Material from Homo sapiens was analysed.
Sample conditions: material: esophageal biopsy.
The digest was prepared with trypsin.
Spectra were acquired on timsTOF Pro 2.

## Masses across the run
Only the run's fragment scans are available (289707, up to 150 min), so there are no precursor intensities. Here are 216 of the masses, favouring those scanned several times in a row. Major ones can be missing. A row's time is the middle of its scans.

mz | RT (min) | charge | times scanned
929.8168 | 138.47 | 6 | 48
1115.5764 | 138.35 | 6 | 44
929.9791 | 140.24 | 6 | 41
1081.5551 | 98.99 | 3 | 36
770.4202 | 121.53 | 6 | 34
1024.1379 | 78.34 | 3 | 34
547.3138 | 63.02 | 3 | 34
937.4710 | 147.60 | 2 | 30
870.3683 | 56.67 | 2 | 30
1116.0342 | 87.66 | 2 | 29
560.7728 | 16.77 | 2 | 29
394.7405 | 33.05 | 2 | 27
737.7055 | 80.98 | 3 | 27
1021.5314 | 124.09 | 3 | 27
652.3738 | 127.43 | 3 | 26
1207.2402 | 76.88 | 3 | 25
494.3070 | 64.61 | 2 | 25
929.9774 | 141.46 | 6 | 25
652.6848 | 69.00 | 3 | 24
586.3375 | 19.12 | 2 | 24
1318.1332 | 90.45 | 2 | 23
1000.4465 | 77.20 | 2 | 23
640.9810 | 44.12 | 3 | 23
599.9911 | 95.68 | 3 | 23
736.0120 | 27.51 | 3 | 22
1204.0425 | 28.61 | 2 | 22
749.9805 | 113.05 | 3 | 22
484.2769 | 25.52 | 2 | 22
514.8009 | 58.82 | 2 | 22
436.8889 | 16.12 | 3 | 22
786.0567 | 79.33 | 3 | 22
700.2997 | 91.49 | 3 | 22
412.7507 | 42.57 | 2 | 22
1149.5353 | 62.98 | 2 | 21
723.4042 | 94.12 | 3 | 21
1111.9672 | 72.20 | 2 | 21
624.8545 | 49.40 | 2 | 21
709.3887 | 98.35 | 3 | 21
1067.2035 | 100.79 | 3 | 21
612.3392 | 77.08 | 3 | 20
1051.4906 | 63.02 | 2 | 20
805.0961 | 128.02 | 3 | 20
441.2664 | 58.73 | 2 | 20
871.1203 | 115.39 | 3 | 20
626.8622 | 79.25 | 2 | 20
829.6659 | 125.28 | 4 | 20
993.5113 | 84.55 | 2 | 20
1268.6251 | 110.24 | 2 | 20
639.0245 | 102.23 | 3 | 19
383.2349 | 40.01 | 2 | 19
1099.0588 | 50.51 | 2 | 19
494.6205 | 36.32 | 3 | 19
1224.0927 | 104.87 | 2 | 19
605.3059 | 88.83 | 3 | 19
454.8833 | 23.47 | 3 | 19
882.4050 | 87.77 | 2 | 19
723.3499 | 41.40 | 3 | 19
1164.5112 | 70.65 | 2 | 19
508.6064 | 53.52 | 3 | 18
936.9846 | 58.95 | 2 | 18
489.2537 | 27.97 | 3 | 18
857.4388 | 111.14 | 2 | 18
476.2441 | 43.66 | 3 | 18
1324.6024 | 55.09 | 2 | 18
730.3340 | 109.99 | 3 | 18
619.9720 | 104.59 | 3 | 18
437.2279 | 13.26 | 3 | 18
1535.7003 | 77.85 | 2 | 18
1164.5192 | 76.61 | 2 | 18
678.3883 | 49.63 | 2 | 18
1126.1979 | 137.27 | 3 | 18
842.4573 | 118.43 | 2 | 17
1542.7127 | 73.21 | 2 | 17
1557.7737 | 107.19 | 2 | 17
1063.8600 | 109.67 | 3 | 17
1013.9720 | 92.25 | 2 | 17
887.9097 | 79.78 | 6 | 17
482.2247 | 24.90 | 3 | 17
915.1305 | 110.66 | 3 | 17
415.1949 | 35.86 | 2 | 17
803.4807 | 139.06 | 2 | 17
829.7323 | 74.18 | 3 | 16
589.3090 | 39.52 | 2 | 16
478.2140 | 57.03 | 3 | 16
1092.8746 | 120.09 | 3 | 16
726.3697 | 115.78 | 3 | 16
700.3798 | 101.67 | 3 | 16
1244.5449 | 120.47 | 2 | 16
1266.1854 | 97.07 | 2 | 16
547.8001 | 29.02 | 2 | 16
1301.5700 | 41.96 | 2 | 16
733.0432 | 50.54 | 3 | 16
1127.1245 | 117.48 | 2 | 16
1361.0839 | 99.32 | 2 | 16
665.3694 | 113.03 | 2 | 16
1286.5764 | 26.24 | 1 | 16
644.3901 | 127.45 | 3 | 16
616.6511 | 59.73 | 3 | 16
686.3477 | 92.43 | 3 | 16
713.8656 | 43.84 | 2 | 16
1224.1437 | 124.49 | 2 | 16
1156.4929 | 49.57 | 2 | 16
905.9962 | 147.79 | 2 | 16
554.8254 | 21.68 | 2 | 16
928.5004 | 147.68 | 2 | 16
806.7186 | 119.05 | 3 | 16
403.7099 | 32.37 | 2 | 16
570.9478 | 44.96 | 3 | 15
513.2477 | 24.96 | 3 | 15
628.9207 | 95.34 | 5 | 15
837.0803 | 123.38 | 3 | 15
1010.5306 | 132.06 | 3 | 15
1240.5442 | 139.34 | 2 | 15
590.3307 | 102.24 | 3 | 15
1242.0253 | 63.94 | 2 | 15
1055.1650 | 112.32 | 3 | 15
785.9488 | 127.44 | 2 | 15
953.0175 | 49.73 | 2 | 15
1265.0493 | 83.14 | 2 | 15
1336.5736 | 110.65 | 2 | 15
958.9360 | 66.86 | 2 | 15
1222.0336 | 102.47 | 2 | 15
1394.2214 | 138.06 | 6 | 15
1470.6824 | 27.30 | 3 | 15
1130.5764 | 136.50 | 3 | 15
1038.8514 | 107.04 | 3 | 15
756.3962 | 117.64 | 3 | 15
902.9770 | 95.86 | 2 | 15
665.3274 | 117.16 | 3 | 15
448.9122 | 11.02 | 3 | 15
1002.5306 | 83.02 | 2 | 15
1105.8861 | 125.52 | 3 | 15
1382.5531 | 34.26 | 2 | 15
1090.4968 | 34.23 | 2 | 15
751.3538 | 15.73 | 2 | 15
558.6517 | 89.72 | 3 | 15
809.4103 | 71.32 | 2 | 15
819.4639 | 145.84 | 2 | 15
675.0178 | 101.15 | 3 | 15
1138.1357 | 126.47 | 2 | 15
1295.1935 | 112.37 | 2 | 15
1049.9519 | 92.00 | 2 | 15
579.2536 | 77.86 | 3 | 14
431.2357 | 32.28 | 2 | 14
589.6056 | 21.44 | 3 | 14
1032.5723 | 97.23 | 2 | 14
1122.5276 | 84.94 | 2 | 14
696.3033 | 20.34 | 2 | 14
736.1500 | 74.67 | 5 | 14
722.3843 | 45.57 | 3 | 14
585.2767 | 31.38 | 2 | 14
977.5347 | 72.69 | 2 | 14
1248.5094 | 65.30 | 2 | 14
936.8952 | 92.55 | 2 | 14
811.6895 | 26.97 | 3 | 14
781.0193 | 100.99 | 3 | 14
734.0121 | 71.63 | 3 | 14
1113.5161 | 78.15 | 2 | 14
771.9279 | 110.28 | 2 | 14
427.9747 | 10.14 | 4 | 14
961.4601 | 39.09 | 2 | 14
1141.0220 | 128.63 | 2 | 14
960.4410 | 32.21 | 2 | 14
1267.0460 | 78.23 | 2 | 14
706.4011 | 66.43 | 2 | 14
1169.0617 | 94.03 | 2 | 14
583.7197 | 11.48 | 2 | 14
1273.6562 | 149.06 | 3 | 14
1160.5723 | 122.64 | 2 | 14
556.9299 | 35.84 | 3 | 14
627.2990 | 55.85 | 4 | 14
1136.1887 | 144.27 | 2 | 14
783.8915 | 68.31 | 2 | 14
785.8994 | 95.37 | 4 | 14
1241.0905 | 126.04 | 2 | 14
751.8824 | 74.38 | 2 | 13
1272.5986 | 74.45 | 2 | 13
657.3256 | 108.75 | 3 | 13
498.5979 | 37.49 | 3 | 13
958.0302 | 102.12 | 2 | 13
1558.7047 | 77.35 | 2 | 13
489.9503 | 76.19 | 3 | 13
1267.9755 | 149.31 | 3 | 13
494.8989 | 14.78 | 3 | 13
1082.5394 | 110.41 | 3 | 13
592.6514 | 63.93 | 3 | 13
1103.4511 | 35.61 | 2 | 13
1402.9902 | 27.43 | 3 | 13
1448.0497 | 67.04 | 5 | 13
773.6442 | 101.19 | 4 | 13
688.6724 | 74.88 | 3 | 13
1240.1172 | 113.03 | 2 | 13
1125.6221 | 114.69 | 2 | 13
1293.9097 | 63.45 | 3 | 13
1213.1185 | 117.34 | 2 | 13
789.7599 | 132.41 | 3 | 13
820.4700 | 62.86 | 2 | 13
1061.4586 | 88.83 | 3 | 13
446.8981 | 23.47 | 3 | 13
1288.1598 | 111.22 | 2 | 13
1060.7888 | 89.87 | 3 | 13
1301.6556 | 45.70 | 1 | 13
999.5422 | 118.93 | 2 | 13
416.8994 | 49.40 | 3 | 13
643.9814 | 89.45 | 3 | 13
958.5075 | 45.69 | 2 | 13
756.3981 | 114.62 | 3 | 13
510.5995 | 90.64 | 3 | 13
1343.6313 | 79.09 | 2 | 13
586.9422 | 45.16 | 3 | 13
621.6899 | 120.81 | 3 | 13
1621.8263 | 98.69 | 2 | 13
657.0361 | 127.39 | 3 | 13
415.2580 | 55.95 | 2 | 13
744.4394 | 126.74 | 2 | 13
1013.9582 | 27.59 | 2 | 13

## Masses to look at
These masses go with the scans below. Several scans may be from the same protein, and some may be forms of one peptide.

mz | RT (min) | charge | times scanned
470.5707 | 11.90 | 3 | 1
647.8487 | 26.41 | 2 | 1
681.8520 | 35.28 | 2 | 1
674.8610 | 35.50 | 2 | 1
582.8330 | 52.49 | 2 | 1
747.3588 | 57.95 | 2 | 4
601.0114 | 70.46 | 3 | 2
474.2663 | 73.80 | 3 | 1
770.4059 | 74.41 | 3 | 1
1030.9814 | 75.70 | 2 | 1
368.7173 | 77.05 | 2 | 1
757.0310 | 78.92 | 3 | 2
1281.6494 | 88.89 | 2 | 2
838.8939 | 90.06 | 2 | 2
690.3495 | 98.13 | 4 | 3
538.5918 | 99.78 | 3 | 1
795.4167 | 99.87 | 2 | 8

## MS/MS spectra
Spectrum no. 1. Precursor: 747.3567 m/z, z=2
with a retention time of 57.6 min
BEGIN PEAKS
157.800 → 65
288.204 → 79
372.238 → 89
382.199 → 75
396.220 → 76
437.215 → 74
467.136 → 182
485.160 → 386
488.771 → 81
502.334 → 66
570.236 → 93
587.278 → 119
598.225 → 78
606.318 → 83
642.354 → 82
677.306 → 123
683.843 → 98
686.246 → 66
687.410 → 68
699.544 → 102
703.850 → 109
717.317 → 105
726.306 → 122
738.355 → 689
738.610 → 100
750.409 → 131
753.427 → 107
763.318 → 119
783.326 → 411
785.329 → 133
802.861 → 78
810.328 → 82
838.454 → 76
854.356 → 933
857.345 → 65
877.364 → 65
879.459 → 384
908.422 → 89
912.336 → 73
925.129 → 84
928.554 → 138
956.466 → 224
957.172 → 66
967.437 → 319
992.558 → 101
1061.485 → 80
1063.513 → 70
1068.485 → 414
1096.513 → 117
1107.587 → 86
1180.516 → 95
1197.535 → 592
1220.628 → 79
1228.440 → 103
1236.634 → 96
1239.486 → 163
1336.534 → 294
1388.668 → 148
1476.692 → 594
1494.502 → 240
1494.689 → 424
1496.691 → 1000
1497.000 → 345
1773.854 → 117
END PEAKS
Peak labels: 288.204 = y2, 502.334 = y4, 750.409 = y6, 879.459 = y7, 992.558 = y8, 1107.587 = y9, 1236.634 = y10, 928.554 = y8-CH4SO, 485.160 = b4-NH3, 598.225 = b5-NH3, 726.306 = b6-H2O, 738.355 = precursor-H2O(2+)
Possible sequences:
  QEEDLETM[Oxidation]TILR	0.99

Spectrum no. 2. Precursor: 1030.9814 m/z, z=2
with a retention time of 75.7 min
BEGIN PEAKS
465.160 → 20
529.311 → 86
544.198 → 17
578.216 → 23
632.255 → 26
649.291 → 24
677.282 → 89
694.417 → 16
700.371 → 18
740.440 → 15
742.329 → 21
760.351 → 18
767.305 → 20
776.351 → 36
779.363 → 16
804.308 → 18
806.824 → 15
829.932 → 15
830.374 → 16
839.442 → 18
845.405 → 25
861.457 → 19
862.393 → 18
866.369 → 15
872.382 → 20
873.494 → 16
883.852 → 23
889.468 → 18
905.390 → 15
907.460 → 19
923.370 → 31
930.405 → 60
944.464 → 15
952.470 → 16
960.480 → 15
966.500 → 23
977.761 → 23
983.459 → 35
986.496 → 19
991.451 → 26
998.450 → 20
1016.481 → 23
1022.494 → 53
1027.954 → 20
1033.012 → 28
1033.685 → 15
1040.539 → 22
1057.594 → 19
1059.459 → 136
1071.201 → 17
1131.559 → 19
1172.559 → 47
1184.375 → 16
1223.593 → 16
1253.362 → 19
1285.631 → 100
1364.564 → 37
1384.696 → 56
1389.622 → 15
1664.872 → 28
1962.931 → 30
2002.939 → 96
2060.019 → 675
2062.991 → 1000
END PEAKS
Peak labels: 529.311 = y5, 700.371 = y7, 1059.459 = y10, 1172.559 = y11, 1285.631 = y12, 1384.696 = y13, 578.216 = b5, 677.282 = b6, 776.351 = b7, 1131.559 = b10, 649.291 = a6
Possible sequences:
  FDSNNVVLIEDN[Deamidated]GNPVGTR	0.85

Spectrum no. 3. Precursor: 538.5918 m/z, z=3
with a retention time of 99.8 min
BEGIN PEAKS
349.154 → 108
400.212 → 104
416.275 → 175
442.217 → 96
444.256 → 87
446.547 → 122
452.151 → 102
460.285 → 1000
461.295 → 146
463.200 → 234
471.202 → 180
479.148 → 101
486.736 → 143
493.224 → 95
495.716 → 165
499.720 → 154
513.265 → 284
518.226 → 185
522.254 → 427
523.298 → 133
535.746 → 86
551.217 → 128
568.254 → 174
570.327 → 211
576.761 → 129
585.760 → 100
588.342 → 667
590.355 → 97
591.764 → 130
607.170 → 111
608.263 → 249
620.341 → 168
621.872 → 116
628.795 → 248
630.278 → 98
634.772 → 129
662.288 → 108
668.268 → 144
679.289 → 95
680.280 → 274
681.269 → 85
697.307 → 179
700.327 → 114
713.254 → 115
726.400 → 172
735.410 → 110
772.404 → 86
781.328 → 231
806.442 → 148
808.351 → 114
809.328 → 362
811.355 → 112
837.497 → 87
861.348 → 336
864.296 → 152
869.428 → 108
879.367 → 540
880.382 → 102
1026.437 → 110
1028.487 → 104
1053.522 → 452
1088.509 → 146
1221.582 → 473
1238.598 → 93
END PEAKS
Peak labels: 460.285 = y4, 588.342 = y5, 735.410 = y6, 806.442 = y7, 680.280 = b6, 879.367 = b8, 1026.437 = b9, 570.327 = y5-H2O, 861.348 = b8-H2O
Possible sequences:
  EAINVEQAFQTIAR, carrying an aluminium ion in place of three protons (+23.958 Da) at an undetermined site	0.40

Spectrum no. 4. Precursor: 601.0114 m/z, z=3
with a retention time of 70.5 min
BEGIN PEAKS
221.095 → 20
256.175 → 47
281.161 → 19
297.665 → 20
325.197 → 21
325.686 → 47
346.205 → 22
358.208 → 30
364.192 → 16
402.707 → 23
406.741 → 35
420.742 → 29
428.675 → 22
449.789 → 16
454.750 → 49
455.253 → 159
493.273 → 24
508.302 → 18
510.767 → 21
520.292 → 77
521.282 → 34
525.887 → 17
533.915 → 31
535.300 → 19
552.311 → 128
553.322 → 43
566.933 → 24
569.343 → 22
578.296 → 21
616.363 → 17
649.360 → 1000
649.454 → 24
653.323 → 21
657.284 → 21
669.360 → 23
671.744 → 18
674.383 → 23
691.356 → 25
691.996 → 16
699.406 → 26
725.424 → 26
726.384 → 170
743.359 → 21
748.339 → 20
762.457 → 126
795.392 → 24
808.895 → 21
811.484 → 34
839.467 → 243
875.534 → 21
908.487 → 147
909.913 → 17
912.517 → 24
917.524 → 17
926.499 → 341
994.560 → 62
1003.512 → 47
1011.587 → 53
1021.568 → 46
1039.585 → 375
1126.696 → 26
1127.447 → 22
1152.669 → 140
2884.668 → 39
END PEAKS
Peak labels: 358.208 = y4, 455.253 = y5, 552.311 = y6, 649.360 = y7, 762.457 = y8, 875.534 = y9, 256.175 = b2, 669.360 = b7, 726.384 = b8, 839.467 = b9, 926.499 = b10, 1039.585 = b11, 520.292 = b11(2+), 1152.669 = b12, 297.665 = b6-H2O(2+), 908.487 = b10-H2O, 454.750 = b10-H2O(2+), 1021.568 = b11-H2O, 616.363 = b13-H2O(2+), 1011.587 = a11, 325.197 = internal RPA
Possible sequences:
  VRPASTGGLSLLPPPPGGK	0.99

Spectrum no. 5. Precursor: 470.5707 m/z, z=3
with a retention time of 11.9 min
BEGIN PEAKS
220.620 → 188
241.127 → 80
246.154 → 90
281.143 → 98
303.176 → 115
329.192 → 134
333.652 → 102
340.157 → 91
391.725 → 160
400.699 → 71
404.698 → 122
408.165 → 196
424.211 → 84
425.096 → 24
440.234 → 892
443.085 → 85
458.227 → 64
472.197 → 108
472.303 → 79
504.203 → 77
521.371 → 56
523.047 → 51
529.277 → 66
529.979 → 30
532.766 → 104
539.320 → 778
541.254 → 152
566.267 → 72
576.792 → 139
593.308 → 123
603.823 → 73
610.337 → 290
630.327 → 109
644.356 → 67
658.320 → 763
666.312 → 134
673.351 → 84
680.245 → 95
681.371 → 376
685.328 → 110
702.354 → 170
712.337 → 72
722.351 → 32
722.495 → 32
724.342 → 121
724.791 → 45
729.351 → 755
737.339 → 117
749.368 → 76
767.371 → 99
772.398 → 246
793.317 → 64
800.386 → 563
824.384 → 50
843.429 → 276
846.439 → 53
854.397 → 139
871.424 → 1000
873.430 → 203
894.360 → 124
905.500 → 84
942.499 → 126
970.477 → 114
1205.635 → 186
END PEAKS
Peak labels: 246.154 = y2, 303.176 = y3, 440.234 = y4, 220.620 = y4(2+), 610.337 = y6, 681.371 = y7, 576.792 = y12(2+), 329.192 = b3, 458.227 = b4, 529.277 = b5, 658.320 = b6, 729.351 = b7, 800.386 = b8, 400.699 = b8(2+), 871.424 = b9, 970.477 = b10, 593.308 = y6-NH3, 532.766 = y11-NH3(2+), 241.127 = b2-NH3, 712.337 = b7-NH3, 854.397 = b9-NH3, 843.429 = a9, 942.499 = a10
Possible sequences:
  TRAEAEAAAVHGAR	0.90

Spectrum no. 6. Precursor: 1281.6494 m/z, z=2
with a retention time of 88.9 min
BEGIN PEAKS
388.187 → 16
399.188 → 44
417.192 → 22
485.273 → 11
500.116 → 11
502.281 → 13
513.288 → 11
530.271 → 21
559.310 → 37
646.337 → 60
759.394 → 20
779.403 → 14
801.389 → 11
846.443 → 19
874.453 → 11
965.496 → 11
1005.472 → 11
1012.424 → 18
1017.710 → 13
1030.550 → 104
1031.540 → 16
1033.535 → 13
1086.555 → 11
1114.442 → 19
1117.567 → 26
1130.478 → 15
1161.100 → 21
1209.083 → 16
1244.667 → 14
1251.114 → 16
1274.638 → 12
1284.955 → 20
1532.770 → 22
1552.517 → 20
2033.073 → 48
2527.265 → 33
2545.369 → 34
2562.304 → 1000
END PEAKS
Peak labels: 559.310 = y5, 646.337 = y6, 846.443 = y8, 1030.550 = y10, 1244.667 = y12, 417.192 = b4, 530.271 = b5, 801.389 = b8, 1532.770 = b15, 399.188 = b4-H2O, 502.281 = a5, 2562.304 = precursor
Possible sequences:
  EISSLPSSTVTSETLPSSLSPSVEK	0.90

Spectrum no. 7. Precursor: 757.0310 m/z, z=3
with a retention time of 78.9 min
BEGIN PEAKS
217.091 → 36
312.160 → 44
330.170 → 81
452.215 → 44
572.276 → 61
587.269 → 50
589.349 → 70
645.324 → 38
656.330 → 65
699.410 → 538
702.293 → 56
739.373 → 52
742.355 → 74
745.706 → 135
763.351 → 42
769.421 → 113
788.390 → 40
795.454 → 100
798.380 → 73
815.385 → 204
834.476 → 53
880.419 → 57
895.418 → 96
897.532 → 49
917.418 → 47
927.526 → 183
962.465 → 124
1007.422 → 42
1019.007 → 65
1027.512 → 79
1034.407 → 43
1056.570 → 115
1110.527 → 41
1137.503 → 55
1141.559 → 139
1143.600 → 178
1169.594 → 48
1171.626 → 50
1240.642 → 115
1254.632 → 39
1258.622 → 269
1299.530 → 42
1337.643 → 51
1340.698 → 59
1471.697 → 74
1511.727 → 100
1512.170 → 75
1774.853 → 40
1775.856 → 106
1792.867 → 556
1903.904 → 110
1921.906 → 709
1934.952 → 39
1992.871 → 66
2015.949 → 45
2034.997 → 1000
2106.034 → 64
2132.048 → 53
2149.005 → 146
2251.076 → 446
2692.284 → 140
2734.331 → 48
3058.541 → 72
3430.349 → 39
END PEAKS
Peak labels: 572.276 = y9(2+), 1921.906 = y15, 2034.997 = y16, 815.385 = b13(2+), 1903.904 = y15-H2O
Possible sequences:
  MTITEQKYEGEYRYVNSR selected as M+2	0.35

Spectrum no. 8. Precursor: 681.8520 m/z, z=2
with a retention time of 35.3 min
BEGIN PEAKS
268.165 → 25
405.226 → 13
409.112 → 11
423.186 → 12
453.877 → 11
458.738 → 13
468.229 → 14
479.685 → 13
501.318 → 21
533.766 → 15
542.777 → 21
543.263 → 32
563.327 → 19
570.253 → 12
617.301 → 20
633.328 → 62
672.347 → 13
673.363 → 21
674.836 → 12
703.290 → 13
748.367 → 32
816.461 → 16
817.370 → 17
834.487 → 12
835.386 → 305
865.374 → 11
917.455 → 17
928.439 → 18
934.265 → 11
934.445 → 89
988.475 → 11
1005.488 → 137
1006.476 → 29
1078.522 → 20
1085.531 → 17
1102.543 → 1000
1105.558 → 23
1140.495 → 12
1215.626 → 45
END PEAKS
Peak labels: 633.328 = y5, 835.386 = y7, 934.445 = y8, 1005.488 = y9, 1102.543 = y10, 1215.626 = y11, 817.370 = y7-H2O, 543.263 = y10-NH3(2+), 268.165 = internal PAV
Possible sequences:
  FLPAVSDENSKR	0.99

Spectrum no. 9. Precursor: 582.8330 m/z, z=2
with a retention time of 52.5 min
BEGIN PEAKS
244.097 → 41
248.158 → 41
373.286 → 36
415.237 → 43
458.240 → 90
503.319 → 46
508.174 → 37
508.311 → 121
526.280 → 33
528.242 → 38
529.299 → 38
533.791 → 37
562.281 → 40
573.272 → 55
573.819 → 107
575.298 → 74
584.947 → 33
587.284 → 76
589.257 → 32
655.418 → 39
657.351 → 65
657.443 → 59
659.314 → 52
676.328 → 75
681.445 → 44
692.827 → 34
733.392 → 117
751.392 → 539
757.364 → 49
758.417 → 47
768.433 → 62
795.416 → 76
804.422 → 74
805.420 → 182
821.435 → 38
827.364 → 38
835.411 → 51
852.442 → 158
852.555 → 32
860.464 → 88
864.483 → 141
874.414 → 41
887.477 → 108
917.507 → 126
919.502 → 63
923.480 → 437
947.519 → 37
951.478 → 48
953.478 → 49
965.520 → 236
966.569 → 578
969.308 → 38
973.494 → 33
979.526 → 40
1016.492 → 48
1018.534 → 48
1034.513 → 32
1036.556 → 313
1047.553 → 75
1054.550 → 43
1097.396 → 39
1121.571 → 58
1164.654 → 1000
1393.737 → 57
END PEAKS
Peak labels: 248.158 = y2, 508.311 = y4, 751.392 = y7, 864.483 = y8, 965.520 = y9, 1036.556 = y10, 657.351 = b7, 804.422 = b8, 917.507 = b9, 1018.534 = b10, 733.392 = y7-H2O, 947.519 = y9-H2O, 573.819 = precursor-H2O(2+), 1164.654 = precursor
Possible sequences:
  KATIGADFLTK	0.99

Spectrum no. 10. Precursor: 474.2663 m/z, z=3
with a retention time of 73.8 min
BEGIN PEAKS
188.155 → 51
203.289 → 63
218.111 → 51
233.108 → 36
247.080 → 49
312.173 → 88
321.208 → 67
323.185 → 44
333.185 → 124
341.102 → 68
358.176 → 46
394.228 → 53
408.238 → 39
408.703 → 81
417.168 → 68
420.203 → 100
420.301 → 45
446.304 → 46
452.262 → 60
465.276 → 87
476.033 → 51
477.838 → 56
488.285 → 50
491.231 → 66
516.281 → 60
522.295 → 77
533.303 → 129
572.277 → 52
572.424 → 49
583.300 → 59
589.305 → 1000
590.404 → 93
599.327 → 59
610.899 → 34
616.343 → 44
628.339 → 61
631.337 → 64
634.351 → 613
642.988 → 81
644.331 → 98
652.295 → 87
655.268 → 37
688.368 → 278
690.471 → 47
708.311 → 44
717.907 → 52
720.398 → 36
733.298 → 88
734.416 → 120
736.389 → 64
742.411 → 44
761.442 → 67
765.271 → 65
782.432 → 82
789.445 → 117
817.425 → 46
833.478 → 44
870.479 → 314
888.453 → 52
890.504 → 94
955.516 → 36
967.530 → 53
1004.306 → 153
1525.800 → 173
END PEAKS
Peak labels: 333.185 = y3, 533.303 = y5, 634.351 = y6, 589.305 = b5, 688.368 = b6, 394.228 = b7(2+), 516.281 = y5-NH3, 616.343 = y6-H2O, 408.238 = y8-NH3(2+), 572.277 = b5-NH3, 870.479 = b8-H2O
Possible sequences:
  RIGFDVVTLSGTR	0.90

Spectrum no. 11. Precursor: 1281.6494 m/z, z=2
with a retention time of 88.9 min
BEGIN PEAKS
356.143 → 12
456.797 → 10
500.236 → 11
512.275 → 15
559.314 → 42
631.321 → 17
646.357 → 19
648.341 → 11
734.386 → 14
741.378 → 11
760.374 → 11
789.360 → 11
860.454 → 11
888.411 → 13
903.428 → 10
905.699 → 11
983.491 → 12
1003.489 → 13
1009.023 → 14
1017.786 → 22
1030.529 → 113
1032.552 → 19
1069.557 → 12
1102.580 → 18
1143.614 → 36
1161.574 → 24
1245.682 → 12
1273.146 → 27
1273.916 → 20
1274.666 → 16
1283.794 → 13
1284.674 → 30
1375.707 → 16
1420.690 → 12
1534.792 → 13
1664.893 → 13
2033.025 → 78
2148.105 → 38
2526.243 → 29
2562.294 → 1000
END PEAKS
Peak labels: 559.314 = y5, 1030.529 = y10, 1143.614 = y11, 2033.025 = y20, 1102.580 = b11, 512.275 = b5-H2O, 983.491 = b10-H2O, 1273.146 = precursor-NH3(2+), 2562.294 = precursor
Possible sequences:
  EISSLPSSTVTSETLPSSLSPSVEK	0.60

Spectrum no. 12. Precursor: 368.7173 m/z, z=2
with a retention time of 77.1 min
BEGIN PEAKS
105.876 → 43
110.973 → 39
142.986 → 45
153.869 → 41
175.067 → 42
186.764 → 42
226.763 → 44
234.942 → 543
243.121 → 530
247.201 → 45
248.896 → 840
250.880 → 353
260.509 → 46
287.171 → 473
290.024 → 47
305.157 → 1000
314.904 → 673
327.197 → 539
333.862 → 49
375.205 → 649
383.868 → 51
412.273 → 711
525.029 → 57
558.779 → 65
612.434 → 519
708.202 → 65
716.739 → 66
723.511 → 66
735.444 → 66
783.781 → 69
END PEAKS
Peak labels: 287.171 = b3
Possible sequences:
  SAKFVGK	0.60

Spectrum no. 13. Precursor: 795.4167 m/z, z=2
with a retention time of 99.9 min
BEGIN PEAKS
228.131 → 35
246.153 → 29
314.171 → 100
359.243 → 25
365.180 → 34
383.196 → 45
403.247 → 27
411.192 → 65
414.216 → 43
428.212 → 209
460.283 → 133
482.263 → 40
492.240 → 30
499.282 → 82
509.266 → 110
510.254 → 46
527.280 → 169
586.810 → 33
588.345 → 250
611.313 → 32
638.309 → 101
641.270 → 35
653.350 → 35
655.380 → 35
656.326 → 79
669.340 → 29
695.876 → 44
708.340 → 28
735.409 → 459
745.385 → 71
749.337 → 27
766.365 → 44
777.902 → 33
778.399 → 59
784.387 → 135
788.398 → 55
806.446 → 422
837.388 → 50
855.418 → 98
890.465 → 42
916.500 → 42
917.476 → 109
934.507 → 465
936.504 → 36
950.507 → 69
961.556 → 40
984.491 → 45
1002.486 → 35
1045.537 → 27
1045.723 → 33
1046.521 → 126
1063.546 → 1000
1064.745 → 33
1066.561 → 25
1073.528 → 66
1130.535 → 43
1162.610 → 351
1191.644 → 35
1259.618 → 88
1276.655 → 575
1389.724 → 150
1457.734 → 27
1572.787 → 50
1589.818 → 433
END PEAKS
Peak labels: 246.153 = y2, 359.243 = y3, 460.283 = y4, 588.345 = y5, 735.409 = y6, 806.446 = y7, 934.507 = y8, 1063.546 = y9, 1162.610 = y10, 1276.655 = y11, 1389.724 = y12, 314.171 = b3, 428.212 = b4, 527.280 = b5, 656.326 = b6, 784.387 = b7, 855.418 = b8, 1002.486 = b9, 1130.535 = b10, 916.500 = y8-H2O, 917.476 = y8-NH3, 1045.537 = y9-H2O, 1046.521 = y9-NH3, 1259.618 = y11-NH3, 411.192 = b4-NH3, 509.266 = b5-H2O, 510.254 = b5-NH3, 638.309 = b6-H2O, 766.365 = b7-H2O, 984.491 = b9-H2O, 499.282 = a5, 1589.818 = precursor, 228.131 = internal IN
Possible sequences:
  EAINVEQAFQTIAR	0.99

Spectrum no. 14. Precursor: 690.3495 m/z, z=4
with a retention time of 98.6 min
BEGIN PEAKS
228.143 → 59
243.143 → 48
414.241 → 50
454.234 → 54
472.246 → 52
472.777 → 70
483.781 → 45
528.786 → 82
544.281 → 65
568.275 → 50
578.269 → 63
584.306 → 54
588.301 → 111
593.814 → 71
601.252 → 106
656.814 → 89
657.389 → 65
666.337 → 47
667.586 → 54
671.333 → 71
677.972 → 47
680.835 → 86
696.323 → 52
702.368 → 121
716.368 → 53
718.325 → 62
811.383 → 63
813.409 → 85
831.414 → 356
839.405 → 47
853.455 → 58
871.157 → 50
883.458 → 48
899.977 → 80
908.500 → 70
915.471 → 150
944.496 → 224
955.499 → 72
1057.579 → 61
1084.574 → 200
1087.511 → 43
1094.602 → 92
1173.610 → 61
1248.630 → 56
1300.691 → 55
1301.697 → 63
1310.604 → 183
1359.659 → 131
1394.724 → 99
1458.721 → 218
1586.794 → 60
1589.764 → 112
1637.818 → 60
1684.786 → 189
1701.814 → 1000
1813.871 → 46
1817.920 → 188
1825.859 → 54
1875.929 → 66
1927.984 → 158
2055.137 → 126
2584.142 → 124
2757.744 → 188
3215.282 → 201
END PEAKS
Peak labels: 702.368 = y6, 831.414 = y7, 944.496 = y8, 1057.579 = y9, 1300.691 = y11, 1084.574 = b9, 1359.659 = b11, 1458.721 = b12, 1586.794 = b13, 1701.814 = b14, 1927.984 = b16, 813.409 = y7-H2O, 671.333 = b11-H2O(2+), 1394.724 = b12-CH4SO, 1637.818 = b14-CH4SO, 1684.786 = b14-NH3, 955.499 = b16-H2O(2+), 243.143 = internal NK, 1301.697 = y11+i
Possible sequences:
  RVNKEESLQM[Oxidation]QVQDILEQNEALK	0.90

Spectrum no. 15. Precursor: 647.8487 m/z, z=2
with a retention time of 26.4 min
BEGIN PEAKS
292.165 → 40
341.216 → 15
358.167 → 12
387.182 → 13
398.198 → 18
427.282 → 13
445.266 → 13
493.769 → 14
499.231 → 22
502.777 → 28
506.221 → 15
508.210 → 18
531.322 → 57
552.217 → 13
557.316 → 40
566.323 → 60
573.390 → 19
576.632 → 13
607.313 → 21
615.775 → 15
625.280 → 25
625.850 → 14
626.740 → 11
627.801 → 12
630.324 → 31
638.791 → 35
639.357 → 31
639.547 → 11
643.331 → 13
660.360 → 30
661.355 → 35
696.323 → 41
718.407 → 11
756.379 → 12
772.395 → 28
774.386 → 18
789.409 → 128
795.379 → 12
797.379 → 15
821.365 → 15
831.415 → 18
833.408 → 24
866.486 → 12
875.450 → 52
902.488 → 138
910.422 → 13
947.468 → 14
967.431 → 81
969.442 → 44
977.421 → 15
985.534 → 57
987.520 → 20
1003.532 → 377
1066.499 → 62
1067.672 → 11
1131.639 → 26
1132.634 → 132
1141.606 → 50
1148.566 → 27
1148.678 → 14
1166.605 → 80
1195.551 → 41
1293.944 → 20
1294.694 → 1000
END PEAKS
Peak labels: 531.322 = y5, 660.360 = y6, 902.488 = y8, 1003.532 = y9, 1166.605 = y10, 292.165 = b2, 1148.566 = b10, 643.331 = y6-NH3, 985.534 = y9-H2O, 1294.694 = precursor
Possible sequences:
  KYTELQ[Deamidated]LEAAK	0.85

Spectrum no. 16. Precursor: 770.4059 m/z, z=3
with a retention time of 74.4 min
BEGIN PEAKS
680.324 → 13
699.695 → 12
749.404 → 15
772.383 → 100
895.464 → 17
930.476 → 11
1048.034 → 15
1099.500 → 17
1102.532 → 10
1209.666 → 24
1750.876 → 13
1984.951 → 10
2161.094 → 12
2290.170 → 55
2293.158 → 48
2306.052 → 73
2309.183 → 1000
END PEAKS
Peak labels: 895.464 = y7, 1750.876 = y14, 1048.034 = y17(2+), 930.476 = b8
Possible sequences:
  LTSKEEELKDIQNM[Oxidation]NFLLK	0.60

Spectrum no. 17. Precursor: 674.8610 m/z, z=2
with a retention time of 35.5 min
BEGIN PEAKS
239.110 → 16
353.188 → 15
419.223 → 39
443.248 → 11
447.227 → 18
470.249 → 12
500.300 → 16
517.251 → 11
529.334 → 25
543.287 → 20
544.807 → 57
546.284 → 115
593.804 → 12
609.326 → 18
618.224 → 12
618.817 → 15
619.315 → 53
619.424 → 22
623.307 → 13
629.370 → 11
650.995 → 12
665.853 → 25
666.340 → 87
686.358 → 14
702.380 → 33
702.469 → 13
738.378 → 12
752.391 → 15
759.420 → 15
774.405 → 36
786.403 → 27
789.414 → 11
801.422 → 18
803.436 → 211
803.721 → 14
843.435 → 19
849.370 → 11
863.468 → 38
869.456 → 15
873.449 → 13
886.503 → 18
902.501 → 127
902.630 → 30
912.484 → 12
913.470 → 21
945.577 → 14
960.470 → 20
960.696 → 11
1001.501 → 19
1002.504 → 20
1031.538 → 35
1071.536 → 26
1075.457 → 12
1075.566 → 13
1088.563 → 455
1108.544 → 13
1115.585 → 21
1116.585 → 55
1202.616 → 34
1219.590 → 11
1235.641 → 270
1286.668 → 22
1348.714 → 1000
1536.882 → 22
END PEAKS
Peak labels: 702.380 = y6, 902.501 = y8, 1031.538 = y9, 1088.563 = y10, 1235.641 = y11, 447.227 = b4, 546.284 = b5, 803.436 = b7, 1115.585 = b10, 1202.616 = b11, 443.248 = y8-NH3(2+), 1071.536 = y10-NH3, 609.326 = y11-H2O(2+), 786.403 = b7-NH3, 665.853 = precursor-H2O(2+), 666.340 = precursor-NH3(2+), 1348.714 = precursor
Possible sequences:
  LFGEVTRPTNSK	0.99

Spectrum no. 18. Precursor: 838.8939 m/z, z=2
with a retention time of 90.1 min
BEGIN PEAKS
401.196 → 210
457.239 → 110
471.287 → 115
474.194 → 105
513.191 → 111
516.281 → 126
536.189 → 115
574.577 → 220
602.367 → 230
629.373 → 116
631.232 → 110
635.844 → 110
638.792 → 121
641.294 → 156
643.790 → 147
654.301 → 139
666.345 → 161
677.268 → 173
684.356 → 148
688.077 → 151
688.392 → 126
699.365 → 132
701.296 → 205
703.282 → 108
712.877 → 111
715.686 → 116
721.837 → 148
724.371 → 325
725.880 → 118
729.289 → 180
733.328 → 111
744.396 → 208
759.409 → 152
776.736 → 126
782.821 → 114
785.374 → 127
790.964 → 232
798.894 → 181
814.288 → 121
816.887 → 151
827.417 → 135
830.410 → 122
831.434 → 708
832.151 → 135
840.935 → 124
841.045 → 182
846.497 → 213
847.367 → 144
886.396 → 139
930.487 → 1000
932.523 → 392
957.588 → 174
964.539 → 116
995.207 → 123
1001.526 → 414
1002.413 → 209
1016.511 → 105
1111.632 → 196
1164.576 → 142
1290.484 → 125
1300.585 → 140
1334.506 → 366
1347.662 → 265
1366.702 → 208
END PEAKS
Peak labels: 516.281 = y5, 629.373 = y6, 744.396 = y7, 831.434 = y8, 930.487 = y9, 1001.526 = y10, 1164.576 = y11, 513.191 = b4, 457.239 = y9-NH3(2+), 729.289 = b6-H2O, 474.194 = internal YFY
Possible sequences:
  DSYFYAVSDLQVGGR	0.99

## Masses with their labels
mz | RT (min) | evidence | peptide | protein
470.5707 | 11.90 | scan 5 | TRAEAEAAAVHGAR | RBM26
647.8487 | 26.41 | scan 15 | KYTELQ[Deamidated]LEAAK | RBM26
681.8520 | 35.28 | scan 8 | FLPAVSDENSKR | NOP2
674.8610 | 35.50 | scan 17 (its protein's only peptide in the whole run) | LFGEVTRPTNSK | MRPS33 (rests on one peptide)
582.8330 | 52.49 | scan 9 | KATIGADFLTK | RAB7A
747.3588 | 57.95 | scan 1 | QEEDLETM[Oxidation]TILR | OPTN
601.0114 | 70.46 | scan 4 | VRPASTGGLSLLPPPPGGK | NECAP2
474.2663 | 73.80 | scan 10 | RIGFDVVTLSGTR | NTPCR
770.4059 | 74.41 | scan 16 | LTSKEEELKDIQNM[Oxidation]NFLLK (uncertain) | KTN1, if the peptide is right
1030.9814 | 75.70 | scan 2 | FDSNNVVLIEDN[Deamidated]GNPVGTR | MRPL14
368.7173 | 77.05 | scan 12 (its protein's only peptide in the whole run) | SAKFVGK (uncertain) | TRAPPC10, if the peptide is right (rests on one peptide)
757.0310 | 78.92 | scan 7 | MTITEQKYEGEYRYVNSR selected as M+2 (only a guess) | ABCD3, if the peptide is right
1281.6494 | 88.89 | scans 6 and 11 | EISSLPSSTVTSETLPSSLSPSVEK | DLG1
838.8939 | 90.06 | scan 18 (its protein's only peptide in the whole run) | DSYFYAVSDLQVGGR | NTN1 (rests on one peptide)
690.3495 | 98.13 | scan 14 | RVNKEESLQM[Oxidation]QVQDILEQNEALK | KTN1
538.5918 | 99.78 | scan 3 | EAINVEQAFQTIAR plus an aluminium ion in place of three protons (+23.958 Da), site not determined (only a guess) | RAB7A, if the peptide is right
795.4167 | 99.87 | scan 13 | EAINVEQAFQTIAR | RAB7A

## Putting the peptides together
- Scans 5 and 15: 2 peptides of RNA-binding protein 26 (RBM26, Q5T8P6). These scans cover residues 837-847 and 934-947 of its 1007 residues.
- Scans 9 and 13: 2 peptides of Ras-related protein Rab-7a (RAB7A, P51149). These scans cover residues 38-48 and 158-171 of its 207 residues. Scan 3 may belong here too.